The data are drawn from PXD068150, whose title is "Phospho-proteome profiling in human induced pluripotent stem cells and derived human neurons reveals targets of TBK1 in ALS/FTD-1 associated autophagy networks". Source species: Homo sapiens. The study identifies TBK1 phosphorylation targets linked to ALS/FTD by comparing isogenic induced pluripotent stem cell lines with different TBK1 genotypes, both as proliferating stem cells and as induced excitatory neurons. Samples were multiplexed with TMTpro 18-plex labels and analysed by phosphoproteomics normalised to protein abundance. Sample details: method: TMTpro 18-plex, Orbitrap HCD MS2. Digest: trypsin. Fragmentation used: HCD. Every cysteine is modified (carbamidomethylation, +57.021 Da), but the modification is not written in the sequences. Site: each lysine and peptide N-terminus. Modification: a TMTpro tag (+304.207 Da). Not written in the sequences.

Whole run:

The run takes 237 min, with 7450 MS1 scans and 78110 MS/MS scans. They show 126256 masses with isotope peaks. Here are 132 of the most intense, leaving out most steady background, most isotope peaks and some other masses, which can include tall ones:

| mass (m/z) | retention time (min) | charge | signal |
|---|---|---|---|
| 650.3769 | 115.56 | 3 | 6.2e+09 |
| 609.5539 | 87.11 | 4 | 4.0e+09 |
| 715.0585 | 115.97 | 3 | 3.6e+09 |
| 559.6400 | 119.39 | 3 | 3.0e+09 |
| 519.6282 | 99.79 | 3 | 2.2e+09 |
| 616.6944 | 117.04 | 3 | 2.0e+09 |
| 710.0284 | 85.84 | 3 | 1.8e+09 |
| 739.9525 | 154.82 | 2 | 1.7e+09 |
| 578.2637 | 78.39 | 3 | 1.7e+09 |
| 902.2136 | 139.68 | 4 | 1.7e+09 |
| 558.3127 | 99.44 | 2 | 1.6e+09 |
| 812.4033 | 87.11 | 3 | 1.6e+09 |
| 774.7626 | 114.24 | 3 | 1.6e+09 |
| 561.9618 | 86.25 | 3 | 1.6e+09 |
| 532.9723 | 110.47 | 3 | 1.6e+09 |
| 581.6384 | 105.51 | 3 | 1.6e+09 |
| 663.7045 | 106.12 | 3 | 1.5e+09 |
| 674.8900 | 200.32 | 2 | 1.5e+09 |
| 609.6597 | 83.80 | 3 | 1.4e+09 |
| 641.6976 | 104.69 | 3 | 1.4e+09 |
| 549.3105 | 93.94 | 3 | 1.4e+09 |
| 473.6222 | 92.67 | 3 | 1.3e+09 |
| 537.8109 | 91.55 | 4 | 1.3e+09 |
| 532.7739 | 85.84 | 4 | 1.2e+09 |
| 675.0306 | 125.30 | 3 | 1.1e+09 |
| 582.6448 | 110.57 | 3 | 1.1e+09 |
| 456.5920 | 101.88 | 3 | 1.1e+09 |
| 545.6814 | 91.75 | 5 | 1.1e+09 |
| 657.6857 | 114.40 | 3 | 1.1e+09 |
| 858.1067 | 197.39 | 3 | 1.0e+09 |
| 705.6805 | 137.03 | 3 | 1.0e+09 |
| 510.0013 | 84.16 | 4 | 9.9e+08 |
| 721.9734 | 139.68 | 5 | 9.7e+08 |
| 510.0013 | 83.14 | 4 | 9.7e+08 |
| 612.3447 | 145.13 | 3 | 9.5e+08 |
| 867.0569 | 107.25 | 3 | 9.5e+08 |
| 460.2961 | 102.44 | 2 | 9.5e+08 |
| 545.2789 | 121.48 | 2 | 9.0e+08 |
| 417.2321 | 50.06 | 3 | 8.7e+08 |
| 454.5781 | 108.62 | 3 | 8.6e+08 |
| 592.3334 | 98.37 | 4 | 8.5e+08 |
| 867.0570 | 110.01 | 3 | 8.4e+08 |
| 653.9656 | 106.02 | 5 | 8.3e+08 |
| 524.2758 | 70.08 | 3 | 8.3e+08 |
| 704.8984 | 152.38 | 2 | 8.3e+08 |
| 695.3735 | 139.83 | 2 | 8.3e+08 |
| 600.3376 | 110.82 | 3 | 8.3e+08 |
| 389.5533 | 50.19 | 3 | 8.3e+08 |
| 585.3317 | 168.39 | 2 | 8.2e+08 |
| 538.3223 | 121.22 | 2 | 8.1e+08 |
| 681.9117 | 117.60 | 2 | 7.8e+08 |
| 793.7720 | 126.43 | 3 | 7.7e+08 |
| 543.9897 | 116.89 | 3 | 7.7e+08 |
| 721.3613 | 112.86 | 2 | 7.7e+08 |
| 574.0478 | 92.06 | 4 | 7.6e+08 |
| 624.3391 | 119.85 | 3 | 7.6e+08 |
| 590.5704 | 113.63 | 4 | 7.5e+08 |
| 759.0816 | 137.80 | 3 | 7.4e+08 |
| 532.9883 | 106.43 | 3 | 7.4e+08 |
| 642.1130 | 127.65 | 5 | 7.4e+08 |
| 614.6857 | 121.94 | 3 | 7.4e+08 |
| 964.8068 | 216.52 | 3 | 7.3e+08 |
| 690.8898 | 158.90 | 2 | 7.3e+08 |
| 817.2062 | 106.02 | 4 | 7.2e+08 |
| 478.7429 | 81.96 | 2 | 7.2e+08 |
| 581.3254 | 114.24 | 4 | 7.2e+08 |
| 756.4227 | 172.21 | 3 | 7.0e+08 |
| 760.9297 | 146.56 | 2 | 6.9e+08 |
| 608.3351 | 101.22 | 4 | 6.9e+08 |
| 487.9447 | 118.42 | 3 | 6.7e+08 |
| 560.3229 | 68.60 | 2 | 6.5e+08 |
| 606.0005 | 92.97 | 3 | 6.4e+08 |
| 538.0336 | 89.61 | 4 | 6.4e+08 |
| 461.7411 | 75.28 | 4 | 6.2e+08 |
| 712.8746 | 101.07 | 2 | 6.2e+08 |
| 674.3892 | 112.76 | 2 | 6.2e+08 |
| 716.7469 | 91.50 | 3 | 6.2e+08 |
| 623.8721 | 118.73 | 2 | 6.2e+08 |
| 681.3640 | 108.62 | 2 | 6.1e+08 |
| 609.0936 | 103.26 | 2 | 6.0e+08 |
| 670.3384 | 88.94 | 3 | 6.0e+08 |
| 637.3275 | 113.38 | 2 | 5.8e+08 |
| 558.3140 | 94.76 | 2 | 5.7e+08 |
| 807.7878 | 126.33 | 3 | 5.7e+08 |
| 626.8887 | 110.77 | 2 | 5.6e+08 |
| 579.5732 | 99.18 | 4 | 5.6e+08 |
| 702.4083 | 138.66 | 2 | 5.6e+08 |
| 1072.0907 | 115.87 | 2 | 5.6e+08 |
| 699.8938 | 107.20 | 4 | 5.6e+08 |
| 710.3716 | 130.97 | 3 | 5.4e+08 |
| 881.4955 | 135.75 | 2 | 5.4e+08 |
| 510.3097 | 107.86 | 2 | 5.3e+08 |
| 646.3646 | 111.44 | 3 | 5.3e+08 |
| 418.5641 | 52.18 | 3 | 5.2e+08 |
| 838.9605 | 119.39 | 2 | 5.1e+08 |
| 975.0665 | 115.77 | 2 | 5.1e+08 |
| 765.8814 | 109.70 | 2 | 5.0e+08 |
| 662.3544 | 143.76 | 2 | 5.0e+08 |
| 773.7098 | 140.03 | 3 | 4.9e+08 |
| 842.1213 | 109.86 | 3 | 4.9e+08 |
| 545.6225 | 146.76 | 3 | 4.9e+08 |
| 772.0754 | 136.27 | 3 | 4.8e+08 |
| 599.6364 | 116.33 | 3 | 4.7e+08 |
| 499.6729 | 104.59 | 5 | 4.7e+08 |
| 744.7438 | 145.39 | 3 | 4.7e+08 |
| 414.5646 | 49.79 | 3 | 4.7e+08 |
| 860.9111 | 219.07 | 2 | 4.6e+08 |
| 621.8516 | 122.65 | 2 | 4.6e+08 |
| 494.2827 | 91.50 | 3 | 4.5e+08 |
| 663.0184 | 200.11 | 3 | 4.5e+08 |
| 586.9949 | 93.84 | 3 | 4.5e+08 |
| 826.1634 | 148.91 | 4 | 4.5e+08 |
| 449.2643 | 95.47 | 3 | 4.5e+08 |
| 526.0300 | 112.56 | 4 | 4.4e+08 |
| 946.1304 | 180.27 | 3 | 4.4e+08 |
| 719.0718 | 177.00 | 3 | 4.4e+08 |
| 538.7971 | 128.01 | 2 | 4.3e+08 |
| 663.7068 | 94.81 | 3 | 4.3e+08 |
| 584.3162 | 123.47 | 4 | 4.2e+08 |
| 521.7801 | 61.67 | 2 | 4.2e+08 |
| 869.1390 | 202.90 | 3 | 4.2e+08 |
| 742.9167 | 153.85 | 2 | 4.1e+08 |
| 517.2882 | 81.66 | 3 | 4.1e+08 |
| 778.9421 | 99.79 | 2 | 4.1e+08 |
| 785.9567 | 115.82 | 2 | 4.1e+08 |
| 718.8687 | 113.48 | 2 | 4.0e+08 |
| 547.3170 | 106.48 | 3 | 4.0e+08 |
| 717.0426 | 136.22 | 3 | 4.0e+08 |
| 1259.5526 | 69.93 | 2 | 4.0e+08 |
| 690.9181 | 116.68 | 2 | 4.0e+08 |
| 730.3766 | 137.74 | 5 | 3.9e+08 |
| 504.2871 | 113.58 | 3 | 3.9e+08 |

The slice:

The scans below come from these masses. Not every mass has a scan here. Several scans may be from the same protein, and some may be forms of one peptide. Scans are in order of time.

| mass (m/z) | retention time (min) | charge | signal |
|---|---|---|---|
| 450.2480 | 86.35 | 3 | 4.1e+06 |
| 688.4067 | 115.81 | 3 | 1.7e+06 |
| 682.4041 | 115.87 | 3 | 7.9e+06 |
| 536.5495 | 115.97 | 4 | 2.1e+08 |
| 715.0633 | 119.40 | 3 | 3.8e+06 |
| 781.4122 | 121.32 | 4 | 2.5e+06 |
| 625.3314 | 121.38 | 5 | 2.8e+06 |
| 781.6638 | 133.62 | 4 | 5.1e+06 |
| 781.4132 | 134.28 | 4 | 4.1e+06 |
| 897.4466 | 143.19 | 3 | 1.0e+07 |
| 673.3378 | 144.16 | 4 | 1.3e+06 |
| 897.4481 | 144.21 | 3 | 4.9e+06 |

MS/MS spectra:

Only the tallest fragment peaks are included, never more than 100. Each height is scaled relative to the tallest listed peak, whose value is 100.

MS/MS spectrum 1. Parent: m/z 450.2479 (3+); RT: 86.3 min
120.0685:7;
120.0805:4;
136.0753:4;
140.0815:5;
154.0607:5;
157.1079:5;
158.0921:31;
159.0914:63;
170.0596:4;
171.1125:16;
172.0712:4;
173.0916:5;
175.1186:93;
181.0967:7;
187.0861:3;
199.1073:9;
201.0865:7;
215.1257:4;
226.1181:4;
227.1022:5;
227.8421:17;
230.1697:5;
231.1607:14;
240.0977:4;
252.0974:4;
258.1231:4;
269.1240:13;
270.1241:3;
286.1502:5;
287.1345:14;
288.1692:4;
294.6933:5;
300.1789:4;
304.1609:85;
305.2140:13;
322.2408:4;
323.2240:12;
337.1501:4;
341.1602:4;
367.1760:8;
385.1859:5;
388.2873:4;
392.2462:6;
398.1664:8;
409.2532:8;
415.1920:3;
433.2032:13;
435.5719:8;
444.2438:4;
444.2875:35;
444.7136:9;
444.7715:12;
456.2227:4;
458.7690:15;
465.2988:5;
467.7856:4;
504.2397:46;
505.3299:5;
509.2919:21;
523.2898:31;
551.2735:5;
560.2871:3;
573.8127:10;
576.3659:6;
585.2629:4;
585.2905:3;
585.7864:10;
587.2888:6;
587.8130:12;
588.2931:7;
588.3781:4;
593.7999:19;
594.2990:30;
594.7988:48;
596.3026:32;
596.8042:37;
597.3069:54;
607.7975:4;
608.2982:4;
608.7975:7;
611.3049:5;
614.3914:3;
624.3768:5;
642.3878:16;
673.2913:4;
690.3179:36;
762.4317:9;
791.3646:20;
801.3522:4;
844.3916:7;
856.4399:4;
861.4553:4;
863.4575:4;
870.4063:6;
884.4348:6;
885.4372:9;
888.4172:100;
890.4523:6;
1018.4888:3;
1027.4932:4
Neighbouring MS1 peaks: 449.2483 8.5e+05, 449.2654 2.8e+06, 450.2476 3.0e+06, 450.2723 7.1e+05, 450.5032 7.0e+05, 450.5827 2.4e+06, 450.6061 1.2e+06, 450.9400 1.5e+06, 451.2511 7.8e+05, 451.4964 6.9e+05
ID: RPTWAEER, probability 0.99
Labelled peaks: 157.1079 [y1-H2O], 158.0921 [y1-NH3], 159.0914 [imm W], 171.1125 [int. PT-CO], 173.0916 [int. AE-CO], 175.1186 [y1], 181.0967 [int. PT-H2O], 199.1073 [int. PT], 201.0865 [int. AE], 231.1607 [b1 2+], 258.1231 [int. WA], 286.1502 [y2-H2O], 287.1345 [y2-NH3], 304.1609 [y2], 305.2140 [tag ion], 337.1501 [y5-NH3 2+], 367.1760 [int. PTW-H2O], 385.1859 [int. PTW], 415.1920 [y3-H2O], 433.2032 [y3], 444.2438 [precursor-H2O 3+], 444.7136 [y7 2+], 456.2227 [int. PTWA], 458.7690 [b5 2+], 504.2397 [y4], 523.2898 [b6 2+], 585.2629 [int. PTWAE], 587.8130 [b7 2+], 642.3878 [b3-NH3], 673.2913 [y5-NH3], 690.3179 [y5], 791.3646 [y6], 870.4063 [y7-H2O], 888.4172 [y7]

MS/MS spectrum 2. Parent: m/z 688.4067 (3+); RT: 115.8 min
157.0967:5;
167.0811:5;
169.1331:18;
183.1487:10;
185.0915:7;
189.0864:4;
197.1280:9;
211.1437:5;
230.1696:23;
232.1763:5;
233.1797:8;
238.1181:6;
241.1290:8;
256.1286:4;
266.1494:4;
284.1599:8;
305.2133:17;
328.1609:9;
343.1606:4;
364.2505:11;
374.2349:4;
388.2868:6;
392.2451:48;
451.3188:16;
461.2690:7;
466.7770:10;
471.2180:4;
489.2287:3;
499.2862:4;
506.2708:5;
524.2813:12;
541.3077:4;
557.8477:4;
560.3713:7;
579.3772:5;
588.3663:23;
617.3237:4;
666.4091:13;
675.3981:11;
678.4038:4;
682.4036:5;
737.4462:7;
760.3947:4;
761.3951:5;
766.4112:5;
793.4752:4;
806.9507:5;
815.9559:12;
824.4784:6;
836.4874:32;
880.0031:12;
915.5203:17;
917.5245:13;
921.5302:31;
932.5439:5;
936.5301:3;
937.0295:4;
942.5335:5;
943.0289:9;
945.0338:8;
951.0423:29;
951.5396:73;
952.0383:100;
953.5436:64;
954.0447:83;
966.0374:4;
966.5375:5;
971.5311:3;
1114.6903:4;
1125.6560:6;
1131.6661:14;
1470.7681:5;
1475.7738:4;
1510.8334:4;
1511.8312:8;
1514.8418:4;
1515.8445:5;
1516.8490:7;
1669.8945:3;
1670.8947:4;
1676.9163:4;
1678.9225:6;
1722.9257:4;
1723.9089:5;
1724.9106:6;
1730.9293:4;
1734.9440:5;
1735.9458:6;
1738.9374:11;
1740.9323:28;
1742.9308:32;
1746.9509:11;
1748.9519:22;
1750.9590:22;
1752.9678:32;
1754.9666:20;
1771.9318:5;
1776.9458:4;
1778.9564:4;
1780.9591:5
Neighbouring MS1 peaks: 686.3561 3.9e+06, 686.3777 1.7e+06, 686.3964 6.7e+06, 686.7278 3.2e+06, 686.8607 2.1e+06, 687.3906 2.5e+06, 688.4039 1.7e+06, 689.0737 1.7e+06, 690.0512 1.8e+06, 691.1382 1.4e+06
ID: SPVSTRPLPSASQK, probability 0.99
Labelled peaks: 238.1181 [int. PSA-H2O], 256.1286 [int. PSA], 266.1494 [int. PVS-H2O], 284.1599 [int. PVS], 305.2133 [tag ion], 343.1606 [int. PSAS], 364.2505 [a1], 392.2451 [b1], 451.3188 [y1], 461.2690 [y6 2+], 466.7770 [b6 2+], 471.2180 [int. PSASQ], 541.3077 [int. PVSTR], 560.3713 [a3], 579.3772 [y2], 588.3663 [b3], 666.4091 [y3], 675.3981 [b4], 682.4036 [precursor-H2O 3+], 737.4462 [y4], 806.9507 [b13 2+], 824.4784 [y5], 836.4874 [y13 2+], 915.5203 [b6-NH3], 921.5302 [y6], 932.5439 [b6], 1125.6560 [b8-NH3], 1131.6661 [y8]

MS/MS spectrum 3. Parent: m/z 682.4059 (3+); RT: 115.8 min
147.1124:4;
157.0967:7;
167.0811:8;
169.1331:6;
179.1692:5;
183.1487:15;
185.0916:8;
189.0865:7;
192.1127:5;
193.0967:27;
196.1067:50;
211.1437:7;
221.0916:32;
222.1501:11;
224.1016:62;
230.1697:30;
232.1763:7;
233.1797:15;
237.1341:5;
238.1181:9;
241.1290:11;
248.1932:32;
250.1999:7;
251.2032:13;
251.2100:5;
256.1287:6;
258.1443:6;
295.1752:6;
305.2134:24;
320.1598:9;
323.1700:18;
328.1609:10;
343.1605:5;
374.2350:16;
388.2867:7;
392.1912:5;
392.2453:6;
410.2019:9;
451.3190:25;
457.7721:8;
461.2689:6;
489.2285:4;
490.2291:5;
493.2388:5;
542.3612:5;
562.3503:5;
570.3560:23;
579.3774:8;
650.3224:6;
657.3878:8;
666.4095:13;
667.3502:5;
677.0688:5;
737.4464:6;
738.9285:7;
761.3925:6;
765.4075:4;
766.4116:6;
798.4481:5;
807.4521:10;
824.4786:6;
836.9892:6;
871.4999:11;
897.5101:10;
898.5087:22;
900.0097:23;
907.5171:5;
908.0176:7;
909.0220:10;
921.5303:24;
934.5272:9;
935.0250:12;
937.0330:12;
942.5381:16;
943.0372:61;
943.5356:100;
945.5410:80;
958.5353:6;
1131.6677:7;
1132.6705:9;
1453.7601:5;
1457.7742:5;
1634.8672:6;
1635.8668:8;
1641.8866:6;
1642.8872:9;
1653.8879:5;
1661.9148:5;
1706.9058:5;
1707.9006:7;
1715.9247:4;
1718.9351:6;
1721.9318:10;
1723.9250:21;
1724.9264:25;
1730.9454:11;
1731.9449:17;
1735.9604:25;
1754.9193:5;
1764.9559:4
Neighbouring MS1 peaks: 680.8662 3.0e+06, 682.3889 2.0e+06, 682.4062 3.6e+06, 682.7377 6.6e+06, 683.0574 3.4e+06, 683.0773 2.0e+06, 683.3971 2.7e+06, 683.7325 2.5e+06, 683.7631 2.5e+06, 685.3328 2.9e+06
ID: S(-h2o)PVSTRPLPSASQK, probability 0.30; none of these, probability 0.70
Labelled peaks: 305.2134 [tag ion], 374.2350 [b1], 451.3190 [y1], 457.7721 [b6 2+], 461.2689 [y6 2+], 542.3612 [a3], 562.3503 [y2-NH3], 570.3560 [b3], 579.3774 [y2], 657.3878 [b4], 666.4095 [y3], 737.4464 [y4], 807.4521 [y5-NH3], 824.4786 [y5], 897.5101 [b6-NH3], 921.5303 [y6], 1131.6677 [y8], 1132.6705 [y8 isotope]

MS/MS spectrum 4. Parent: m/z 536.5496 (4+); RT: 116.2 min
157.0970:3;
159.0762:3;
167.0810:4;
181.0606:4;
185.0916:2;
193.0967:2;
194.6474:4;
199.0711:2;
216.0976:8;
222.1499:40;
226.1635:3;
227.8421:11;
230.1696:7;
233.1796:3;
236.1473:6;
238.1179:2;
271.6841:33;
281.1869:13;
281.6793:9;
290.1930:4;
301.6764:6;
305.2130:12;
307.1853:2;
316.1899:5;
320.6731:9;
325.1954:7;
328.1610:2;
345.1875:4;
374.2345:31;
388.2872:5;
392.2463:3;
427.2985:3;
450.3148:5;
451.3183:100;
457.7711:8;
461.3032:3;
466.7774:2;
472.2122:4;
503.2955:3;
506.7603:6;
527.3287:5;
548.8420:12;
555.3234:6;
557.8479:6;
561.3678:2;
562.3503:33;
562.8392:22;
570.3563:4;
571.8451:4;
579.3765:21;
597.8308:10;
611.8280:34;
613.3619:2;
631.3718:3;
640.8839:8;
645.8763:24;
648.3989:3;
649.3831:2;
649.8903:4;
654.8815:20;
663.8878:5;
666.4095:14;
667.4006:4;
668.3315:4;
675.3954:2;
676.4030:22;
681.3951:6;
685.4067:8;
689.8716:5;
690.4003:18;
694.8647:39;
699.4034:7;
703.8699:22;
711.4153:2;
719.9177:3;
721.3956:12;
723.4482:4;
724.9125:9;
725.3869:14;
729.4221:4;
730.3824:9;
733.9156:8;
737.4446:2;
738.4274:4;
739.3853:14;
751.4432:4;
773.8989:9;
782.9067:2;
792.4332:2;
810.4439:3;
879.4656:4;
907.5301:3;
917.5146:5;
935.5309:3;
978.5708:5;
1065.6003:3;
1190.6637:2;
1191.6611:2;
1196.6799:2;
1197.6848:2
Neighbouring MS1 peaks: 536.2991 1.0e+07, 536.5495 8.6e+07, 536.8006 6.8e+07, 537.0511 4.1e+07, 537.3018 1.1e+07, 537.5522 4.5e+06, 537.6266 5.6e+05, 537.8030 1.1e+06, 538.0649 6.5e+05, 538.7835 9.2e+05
Compared with scan 2, this peptide measures about 79.97 Da heavier. Recurring here: that scan's y1, y2, y3 and y4. Moved by the same mass, divided by the ion's charge: that scan's b1 to 472.2122, b3 to 668.3315, b6 2+ to 506.7603.
ID: S(ph)PVSTRPLPSASQK, probability 0.99
Labelled peaks: 157.0970 [int. PS-CO], 159.0762 [int. SA], 167.0810 [int. PS-H2O], 185.0916 [int. PS], 216.0976 [int. SQ], 226.1635 [y1 2+], 281.6793 [y2-NH3 2+], 290.1930 [y2 2+], 305.2130 [tag ion], 325.1954 [y3-NH3 2+], 345.1875 [int. STR], 451.3183 [y1], 457.7711 [b6-H3PO4 2+], 472.2122 [b1], 506.7603 [b6 2+], 561.3678 [y2-H2O], 562.3503 [y2-NH3], 562.8392 [b8-H3PO4 2+], 570.3563 [b3-H3PO4], 579.3765 [y2], 611.8280 [b8 2+], 648.3989 [y3-H2O], 649.3831 [y3-NH3], 654.8815 [b10-H3PO4 2+], 666.4095 [y3], 668.3315 [b3], 690.4003 [b11-H3PO4 2+], 694.8647 [b10-H2O 2+], 703.8699 [b10 2+], 729.4221 [y11-H2O 2+], 730.3824 [b11-H2O 2+], 733.9156 [b12-H3PO4 2+], 737.4446 [y4], 738.4274 [y11 2+], 739.3853 [b11 2+], 773.8989 [b12-H2O 2+], 782.9067 [b12 2+]

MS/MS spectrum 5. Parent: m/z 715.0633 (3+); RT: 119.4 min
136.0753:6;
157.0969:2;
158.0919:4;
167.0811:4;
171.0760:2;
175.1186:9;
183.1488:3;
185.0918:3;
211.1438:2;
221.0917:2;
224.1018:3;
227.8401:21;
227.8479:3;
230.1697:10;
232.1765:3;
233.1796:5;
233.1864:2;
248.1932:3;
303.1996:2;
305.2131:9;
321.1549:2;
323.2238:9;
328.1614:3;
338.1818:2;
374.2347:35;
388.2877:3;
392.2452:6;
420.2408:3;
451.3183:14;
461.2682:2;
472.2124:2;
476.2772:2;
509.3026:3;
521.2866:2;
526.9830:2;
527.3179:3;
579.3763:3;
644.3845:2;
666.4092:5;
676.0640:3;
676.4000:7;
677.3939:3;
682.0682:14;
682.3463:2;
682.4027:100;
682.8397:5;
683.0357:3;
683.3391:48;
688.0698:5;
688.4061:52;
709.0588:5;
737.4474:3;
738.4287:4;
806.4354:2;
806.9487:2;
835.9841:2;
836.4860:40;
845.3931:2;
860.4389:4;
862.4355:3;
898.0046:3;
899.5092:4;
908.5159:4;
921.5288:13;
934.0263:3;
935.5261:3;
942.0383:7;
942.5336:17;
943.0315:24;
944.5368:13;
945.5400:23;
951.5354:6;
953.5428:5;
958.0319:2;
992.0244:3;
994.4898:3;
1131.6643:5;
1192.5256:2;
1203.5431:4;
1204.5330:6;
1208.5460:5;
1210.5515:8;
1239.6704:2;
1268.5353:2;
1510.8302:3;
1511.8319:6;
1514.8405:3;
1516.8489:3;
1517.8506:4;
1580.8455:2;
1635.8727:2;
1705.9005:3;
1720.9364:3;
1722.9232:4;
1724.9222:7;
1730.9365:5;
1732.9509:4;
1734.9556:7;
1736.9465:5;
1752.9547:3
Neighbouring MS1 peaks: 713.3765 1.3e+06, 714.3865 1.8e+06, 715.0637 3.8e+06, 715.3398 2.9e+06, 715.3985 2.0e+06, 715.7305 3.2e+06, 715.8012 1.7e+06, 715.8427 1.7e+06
Same neutral mass as scan 4, at another charge, but 3 min later. Shared peaks include that scan's b1, y1, y2, y3, y4 and y11 2+.
ID: S(ph)PVSTRPLPSASQK, probability 0.98
Labelled peaks: 305.2131 [tag ion], 451.3183 [y1], 461.2682 [y6 2+], 472.2124 [b1], 579.3763 [y2], 644.3845 [y9 2+], 666.4092 [y3], 682.4027 [precursor-H3PO4 3+], 709.0588 [precursor-H2O 3+], 737.4474 [y4], 738.4287 [y11 2+], 836.4860 [y13 2+], 921.5288 [y6], 1131.6643 [y8]

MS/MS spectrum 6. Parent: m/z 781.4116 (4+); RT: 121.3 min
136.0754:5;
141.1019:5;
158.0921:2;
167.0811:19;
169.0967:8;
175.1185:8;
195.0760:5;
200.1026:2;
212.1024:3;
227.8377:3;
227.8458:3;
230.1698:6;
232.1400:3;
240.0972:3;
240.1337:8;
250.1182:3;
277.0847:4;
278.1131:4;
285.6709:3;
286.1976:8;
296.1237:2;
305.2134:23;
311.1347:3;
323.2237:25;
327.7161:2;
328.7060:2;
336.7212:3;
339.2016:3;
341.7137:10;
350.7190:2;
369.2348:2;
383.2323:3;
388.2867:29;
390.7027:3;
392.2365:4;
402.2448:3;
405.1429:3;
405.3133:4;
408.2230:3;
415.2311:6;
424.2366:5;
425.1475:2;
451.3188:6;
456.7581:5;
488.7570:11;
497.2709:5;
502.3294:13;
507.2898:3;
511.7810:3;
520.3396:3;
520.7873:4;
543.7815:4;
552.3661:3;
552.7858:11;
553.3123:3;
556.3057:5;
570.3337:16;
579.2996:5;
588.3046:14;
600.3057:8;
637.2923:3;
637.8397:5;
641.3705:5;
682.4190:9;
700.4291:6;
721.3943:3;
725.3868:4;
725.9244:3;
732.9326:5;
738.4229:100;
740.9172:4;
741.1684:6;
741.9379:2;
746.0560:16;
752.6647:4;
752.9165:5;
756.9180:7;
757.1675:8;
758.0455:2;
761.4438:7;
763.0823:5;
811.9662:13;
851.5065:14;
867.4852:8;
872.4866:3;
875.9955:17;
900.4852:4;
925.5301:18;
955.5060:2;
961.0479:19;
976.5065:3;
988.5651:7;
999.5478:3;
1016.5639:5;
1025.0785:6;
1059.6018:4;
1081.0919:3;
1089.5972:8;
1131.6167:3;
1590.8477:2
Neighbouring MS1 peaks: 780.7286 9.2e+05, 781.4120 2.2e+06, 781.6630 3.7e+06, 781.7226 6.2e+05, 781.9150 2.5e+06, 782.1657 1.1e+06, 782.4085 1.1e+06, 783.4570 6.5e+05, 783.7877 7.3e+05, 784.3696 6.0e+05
ID: KS(ph)PTM(ox)EQAVQTASAHLPAPAAVGR, probability 0.35; KSPTM(ox)EQAVQTAS(ph)AHLPAPAAVGR, probability 0.35; KSPTM(ox)EQAVQT(ph)ASAHLPAPAAVGR, probability 0.15; KSPT(ph)M(ox)EQAVQTASAHLPAPAAVGR, probability 0.05
Labelled peaks, taking the likeliest candidate: 158.0921 [y1-NH3], 175.1185 [y1], 232.1400 [y2], 240.1337 [int. APA], 285.6709 [y6 2+], 305.2134 [tag ion], 339.2016 [int. PAAV], 402.2448 [y4], 405.1429 [int. M(ox)EQ], 408.2230 [int. PAPAA], 507.2898 [int. PAPAAV], 553.3123 [y6-NH3], 570.3337 [y6], 641.3705 [y7], 721.3943 [y8-NH3], 738.4229 [y8], 756.9180 [precursor-H3PO4 4+], 757.1675 [precursor-H3PO4 4+ isotope], 758.0455 [b15 3+], 851.5065 [y9], 988.5651 [y10], 1059.6018 [y11]

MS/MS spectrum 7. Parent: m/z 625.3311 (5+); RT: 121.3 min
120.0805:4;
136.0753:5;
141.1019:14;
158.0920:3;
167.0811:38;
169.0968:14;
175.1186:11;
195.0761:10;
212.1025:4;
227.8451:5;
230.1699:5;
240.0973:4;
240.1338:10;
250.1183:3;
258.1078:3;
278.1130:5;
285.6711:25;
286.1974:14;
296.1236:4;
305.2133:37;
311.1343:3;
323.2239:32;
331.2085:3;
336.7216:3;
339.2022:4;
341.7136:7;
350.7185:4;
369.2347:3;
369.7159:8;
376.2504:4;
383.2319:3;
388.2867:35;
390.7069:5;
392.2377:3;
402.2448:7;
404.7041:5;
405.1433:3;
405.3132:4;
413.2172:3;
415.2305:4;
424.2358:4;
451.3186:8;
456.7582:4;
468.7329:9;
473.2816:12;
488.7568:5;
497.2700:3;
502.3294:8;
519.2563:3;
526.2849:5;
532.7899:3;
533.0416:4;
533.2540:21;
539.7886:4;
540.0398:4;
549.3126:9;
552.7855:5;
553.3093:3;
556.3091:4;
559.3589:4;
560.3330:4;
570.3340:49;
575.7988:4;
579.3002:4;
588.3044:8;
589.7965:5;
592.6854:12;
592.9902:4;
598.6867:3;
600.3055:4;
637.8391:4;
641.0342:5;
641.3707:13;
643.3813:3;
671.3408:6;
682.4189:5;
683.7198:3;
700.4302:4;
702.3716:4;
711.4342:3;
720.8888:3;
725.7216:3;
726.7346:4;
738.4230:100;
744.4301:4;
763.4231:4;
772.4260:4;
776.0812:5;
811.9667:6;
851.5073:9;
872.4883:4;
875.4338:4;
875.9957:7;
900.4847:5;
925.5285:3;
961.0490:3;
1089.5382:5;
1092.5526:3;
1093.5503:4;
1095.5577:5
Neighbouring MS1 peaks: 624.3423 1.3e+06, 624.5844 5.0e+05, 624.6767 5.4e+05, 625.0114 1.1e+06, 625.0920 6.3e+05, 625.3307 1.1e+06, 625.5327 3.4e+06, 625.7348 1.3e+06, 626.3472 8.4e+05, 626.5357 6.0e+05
ID: KSPTM(ox)EQAVQTAS(ph)AHLPAPAAVGR, probability 0.45; KS(ph)PTM(ox)EQAVQTASAHLPAPAAVGR, probability 0.25; KSPTM(ox)EQAVQT(ph)ASAHLPAPAAVGR, probability 0.10; KSPT(ph)M(ox)EQAVQTASAHLPAPAAVGR, probability 0.05
Labelled peaks, taking the likeliest candidate: 158.0920 [y1-NH3], 175.1186 [y1], 240.1338 [int. APA], 285.6711 [y6 2+], 305.2133 [tag ion], 331.2085 [y3], 339.2022 [int. PAAV], 369.7159 [y8 2+], 402.2448 [y4], 405.1433 [int. M(ox)EQ], 473.2816 [y5], 553.3093 [y6-NH3], 570.3340 [y6], 641.3707 [y7], 738.4230 [y8], 851.5073 [y9]

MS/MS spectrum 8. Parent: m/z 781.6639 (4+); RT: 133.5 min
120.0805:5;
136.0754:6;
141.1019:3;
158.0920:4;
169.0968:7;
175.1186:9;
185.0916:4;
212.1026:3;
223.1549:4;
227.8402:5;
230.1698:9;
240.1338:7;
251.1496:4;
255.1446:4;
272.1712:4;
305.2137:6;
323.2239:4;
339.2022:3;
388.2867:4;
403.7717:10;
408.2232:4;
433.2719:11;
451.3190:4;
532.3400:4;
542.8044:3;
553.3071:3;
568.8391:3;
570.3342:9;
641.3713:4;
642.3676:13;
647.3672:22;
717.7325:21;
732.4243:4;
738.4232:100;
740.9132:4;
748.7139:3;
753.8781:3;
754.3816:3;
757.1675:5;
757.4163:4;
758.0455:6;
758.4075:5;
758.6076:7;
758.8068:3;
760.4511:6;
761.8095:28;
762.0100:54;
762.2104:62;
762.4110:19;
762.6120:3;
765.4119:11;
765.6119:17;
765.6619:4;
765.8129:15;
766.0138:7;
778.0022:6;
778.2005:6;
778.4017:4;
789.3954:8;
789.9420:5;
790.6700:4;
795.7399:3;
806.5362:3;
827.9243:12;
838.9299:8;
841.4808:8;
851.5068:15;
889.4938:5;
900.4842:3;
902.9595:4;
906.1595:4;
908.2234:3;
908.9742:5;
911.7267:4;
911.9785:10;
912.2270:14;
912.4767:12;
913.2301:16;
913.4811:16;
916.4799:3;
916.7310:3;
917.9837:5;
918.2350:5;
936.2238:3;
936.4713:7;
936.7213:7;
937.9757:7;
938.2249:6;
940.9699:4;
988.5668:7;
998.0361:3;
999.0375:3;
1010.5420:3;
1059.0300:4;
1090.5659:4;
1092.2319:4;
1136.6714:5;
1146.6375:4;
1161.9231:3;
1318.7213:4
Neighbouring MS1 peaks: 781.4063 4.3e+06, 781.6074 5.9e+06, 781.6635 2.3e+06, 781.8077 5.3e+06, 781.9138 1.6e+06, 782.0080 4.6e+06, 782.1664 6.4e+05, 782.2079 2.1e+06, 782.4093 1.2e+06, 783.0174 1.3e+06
ID: KS(ph)PTM(ox)EQAVQTASAHLPAPAAVGR selected as M+1, probability 0.95
Labelled peaks: 158.0920 [y1-NH3], 175.1186 [y1], 240.1338 [int. APA], 305.2137 [tag ion], 339.2022 [int. PAAV], 403.7717 [b2-H3PO4 2+], 408.2232 [int. PAPAA], 542.8044 [b4-H2O 2+], 553.3071 [y6-NH3], 570.3342 [y6], 641.3713 [y7], 738.4232 [y8], 753.8781 [b7 2+], 754.3816 [b7 2+ isotope], 758.0455 [b15 3+], 765.4119 [precursor-CH4SO 4+], 765.6619 [precursor-CH4SO 4+ isotope], 789.3954 [b8 2+], 789.9420 [b9-H3PO4 2+], 795.7399 [b16 3+], 806.5362 [b2-H3PO4], 838.9299 [b9 2+], 851.5068 [y9], 902.9595 [b10 2+], 988.5668 [y10], 1059.0300 [b14-H2O 2+], 1146.6375 [y12], 1318.7213 [y14]

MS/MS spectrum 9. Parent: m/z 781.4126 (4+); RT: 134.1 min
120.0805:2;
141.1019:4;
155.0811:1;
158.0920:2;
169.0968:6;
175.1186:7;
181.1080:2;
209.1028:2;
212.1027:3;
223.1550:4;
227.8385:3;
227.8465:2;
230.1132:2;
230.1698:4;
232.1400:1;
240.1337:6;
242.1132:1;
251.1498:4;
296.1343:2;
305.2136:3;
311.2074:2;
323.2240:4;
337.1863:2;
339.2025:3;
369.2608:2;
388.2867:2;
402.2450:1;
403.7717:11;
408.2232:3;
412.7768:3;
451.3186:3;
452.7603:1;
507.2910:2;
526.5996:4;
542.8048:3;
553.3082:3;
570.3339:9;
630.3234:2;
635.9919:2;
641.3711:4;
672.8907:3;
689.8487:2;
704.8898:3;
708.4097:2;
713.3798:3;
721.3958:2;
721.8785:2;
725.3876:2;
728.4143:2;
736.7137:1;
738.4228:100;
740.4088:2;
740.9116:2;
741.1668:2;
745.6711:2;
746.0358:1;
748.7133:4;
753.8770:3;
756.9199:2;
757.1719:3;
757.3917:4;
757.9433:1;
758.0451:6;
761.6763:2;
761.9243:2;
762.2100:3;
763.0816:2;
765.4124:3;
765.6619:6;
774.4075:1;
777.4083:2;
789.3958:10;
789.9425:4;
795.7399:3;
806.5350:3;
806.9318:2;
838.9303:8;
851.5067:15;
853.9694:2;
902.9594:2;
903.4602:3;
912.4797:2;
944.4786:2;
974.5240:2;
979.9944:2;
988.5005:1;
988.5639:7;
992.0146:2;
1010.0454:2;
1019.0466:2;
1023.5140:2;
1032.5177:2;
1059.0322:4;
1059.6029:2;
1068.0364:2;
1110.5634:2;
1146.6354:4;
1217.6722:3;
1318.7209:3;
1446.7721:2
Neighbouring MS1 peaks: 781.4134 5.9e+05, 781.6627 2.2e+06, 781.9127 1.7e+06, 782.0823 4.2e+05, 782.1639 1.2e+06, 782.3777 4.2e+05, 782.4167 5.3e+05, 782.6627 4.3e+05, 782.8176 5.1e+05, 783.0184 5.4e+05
ID: KS(ph)PTM(ox)EQAVQTASAHLPAPAAVGR, probability 0.98
Labelled peaks: 141.1019 [int. PA-CO], 158.0920 [y1-NH3], 169.0968 [int. PA], 175.1186 [y1], 181.1080 [int. AH-CO], 209.1028 [int. AH], 212.1027 [int. QT-H2O], 223.1550 [int. HL-CO], 230.1132 [int. QT], 232.1400 [y2], 240.1337 [int. APA], 251.1498 [int. HL], 296.1343 [int. SAH], 305.2136 [tag ion], 337.1863 [int. PAPA], 339.2025 [int. PAAV], 369.2608 [b1 2+], 402.2450 [y4], 403.7717 [b2-H3PO4 2+], 408.2232 [int. PAPAA], 452.7603 [b2 2+], 507.2910 [int. PAPAAV], 542.8048 [b4-H2O 2+], 553.3082 [y6-NH3], 570.3339 [y6], 641.3711 [y7], 689.8487 [b6 2+], 704.8898 [b7-H3PO4 2+], 721.3958 [y8-NH3], 738.4228 [y8], 740.4088 [b8-H3PO4 2+], 740.9116 [b8-H3PO4 2+ isotope], 753.8770 [b7 2+], 756.9199 [precursor-H3PO4 4+], 757.1719 [precursor-H3PO4 4+ isotope], 758.0451 [b15 3+], 765.4124 [precursor-CH4SO 4+], 765.6619 [precursor-CH4SO 4+ isotope], 789.3958 [b8 2+], 789.9425 [b9-H3PO4 2+], 795.7399 [b16 3+], 806.5350 [b2-H3PO4], 838.9303 [b9 2+], 851.5067 [y9], 853.9694 [b10-H3PO4 2+], 902.9594 [b10 2+], 903.4602 [b10 2+ isotope], 944.4786 [b11-H2O 2+], 979.9944 [b12-H2O 2+], 988.5639 [y10], 1019.0466 [b14-H3PO4 2+], 1023.5140 [b13-H2O 2+], 1032.5177 [b13 2+], 1059.0322 [b14-H2O 2+], 1059.6029 [y11], 1068.0364 [b14 2+], 1146.6354 [y12], 1217.6722 [y13], 1318.7209 [y14], 1446.7721 [y15]

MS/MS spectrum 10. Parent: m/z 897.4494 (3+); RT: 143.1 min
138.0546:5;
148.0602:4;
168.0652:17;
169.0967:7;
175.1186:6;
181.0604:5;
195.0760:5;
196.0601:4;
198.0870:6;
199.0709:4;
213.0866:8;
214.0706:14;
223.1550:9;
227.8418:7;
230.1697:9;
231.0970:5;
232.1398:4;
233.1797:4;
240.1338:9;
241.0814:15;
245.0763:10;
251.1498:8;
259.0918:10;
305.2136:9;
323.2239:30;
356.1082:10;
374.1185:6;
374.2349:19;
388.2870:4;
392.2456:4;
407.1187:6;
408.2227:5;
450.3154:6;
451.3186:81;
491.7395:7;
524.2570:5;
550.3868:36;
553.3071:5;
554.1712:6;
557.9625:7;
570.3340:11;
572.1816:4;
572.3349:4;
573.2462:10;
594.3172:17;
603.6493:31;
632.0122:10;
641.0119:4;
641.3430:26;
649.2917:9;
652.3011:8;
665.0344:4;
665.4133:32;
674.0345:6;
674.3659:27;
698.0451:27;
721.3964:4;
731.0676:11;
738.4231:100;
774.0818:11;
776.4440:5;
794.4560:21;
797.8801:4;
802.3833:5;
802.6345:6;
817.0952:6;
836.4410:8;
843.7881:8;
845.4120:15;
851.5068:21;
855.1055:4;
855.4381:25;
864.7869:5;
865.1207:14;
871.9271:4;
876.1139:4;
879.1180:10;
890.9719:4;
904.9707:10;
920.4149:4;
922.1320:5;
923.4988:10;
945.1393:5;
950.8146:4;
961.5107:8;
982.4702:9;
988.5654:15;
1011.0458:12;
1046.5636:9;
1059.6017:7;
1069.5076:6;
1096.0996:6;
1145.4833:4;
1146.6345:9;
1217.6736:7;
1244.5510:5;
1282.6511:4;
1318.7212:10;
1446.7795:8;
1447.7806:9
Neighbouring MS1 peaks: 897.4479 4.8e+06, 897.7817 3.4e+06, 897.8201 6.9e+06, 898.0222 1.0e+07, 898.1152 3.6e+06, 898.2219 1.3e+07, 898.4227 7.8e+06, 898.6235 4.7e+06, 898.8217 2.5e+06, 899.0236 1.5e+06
Compared with scan 9, the neutral mass is about 432.29 Da lighter. Shared peaks include scan 9's y8, y9, y10, y11, y12, y13, y14 and y15.
ID: S(ph)PTM(ox)EQAVQTASAHLPAPAAVGR, probability 0.75; SPT(ph)M(ox)EQAVQTASAHLPAPAAVGR, probability 0.25
Labelled peaks, taking the likeliest candidate: 175.1186 [y1], 232.1398 [y2], 240.1338 [int. APA], 305.2136 [tag ion], 408.2227 [int. PAPAA], 553.3071 [y6-NH3], 570.3340 [y6], 572.3349 [b3-H3PO4], 652.3011 [b3-H2O], 721.3964 [y8-NH3], 738.4231 [y8], 851.5068 [y9], 864.7869 [precursor-H3PO4 3+], 865.1207 [precursor-H3PO4 3+ isotope], 876.1139 [precursor-CH4SO 3+], 920.4149 [b14 2+], 988.5654 [y10], 1059.6017 [y11], 1145.4833 [b7], 1146.6345 [y12], 1217.6736 [y13], 1244.5510 [b8], 1318.7212 [y14], 1446.7795 [y15], 1447.7806 [y15 isotope]

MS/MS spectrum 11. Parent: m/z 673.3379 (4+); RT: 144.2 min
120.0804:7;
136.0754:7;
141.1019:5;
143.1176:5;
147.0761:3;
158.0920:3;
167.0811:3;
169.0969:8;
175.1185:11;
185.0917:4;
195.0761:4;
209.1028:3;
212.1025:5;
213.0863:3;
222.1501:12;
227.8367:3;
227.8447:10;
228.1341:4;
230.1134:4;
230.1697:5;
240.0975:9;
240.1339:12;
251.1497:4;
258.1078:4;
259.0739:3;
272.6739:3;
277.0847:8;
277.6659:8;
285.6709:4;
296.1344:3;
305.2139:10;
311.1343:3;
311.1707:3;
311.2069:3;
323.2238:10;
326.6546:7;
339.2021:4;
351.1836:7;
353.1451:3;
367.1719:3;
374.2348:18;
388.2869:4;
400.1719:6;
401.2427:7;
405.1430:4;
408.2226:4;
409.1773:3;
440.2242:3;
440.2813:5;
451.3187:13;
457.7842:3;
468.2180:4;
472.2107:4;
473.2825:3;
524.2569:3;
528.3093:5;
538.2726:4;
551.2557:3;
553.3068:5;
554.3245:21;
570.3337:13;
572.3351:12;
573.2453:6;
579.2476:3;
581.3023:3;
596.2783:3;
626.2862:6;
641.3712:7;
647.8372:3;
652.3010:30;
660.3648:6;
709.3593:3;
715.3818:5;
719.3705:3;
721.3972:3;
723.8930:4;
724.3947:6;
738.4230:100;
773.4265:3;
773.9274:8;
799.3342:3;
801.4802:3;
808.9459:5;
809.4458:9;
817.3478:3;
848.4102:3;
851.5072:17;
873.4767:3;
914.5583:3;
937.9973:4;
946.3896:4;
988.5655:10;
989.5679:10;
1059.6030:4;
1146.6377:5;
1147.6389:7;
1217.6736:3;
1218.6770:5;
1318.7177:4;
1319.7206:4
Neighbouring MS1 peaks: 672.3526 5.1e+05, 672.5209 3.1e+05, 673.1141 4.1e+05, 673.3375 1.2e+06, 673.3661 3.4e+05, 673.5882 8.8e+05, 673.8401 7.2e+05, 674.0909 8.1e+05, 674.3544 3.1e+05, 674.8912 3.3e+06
Against scan 9, the neutral mass is about 432.30 Da lighter. The peaks in common include that scan's y7, y8, y9, y10, y11, y12, y13 and y14.
ID: S(ph)PTM(ox)EQAVQTASAHLPAPAAVGR, probability 0.99
Labelled peaks: 141.1019 [int. PA-CO], 158.0920 [y1-NH3], 169.0969 [int. PA], 175.1185 [y1], 209.1028 [int. AH], 212.1025 [int. QT-H2O], 228.1341 [int. VQ], 230.1134 [int. QT], 240.0975 [int. EQ-H2O], 240.1339 [int. APA], 251.1497 [int. HL], 258.1078 [int. EQ], 259.0739 [int. M(ox)E-H2O], 277.0847 [int. M(ox)E], 285.6709 [y6 2+], 296.1344 [int. SAH], 305.2139 [tag ion], 311.1707 [int. APAA], 339.2021 [int. PAAV], 367.1719 [int. ASAH], 405.1430 [int. M(ox)EQ], 408.2226 [int. PAPAA], 472.2107 [b1], 473.2825 [y5], 551.2557 [b2-H2O], 553.3068 [y6-NH3], 570.3337 [y6], 572.3351 [b3-H3PO4], 641.3712 [y7], 652.3010 [b3-H2O], 715.3818 [y15-NH3 2+], 719.3705 [b4-H3PO4], 721.3972 [y8-NH3], 723.8930 [y15 2+], 724.3947 [y15 2+ isotope], 738.4230 [y8], 773.4265 [y16 2+], 799.3342 [b4-H2O], 808.9459 [y17 2+], 817.3478 [b4], 848.4102 [b5-H3PO4], 851.5072 [y9], 946.3896 [b5], 988.5655 [y10], 989.5679 [y10 isotope], 1059.6030 [y11], 1146.6377 [y12], 1217.6736 [y13], 1318.7177 [y14], 1319.7206 [y14 isotope]

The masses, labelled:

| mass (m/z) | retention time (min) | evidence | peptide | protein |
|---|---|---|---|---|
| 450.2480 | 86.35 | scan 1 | RPTWAEER | LSM14A |
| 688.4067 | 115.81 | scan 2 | SPVSTRPLPSASQK | LSM14A |
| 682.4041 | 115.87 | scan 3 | S(-h2o)PVSTRPLPSASQK (only a guess) | LSM14A, if the peptide is right |
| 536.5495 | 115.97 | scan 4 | S(ph)PVSTRPLPSASQK | LSM14A |
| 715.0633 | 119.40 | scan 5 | S(ph)PVSTRPLPSASQK | LSM14A |
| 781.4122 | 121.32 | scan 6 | KS(ph)PTM(ox)EQAVQTASAHLPAPAAVGR (site uncertain) | LSM14A |
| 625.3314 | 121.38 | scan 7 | KSPTM(ox)EQAVQTAS(ph)AHLPAPAAVGR (site uncertain) | LSM14A |
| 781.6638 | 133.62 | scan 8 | KS(ph)PTM(ox)EQAVQTASAHLPAPAAVGR selected as M+1 | LSM14A |
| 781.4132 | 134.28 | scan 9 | KS(ph)PTM(ox)EQAVQTASAHLPAPAAVGR | LSM14A |
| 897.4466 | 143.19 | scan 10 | S(ph)PTM(ox)EQAVQTASAHLPAPAAVGR (site uncertain) | LSM14A |
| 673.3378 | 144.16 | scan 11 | S(ph)PTM(ox)EQAVQTASAHLPAPAAVGR | LSM14A |
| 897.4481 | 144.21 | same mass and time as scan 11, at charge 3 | S(ph)PTM(ox)EQAVQTASAHLPAPAAVGR | LSM14A |

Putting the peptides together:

- Scans 1, 2, 4, 5, 6, 7, 8, 9, 10 and 11: 4 peptides of Protein LSM14 homolog A (LSM14A, Q8ND56). These scans cover residues 191-214, 216-229 and 382-389 of its 463 residues. Scan 3 may belong here too.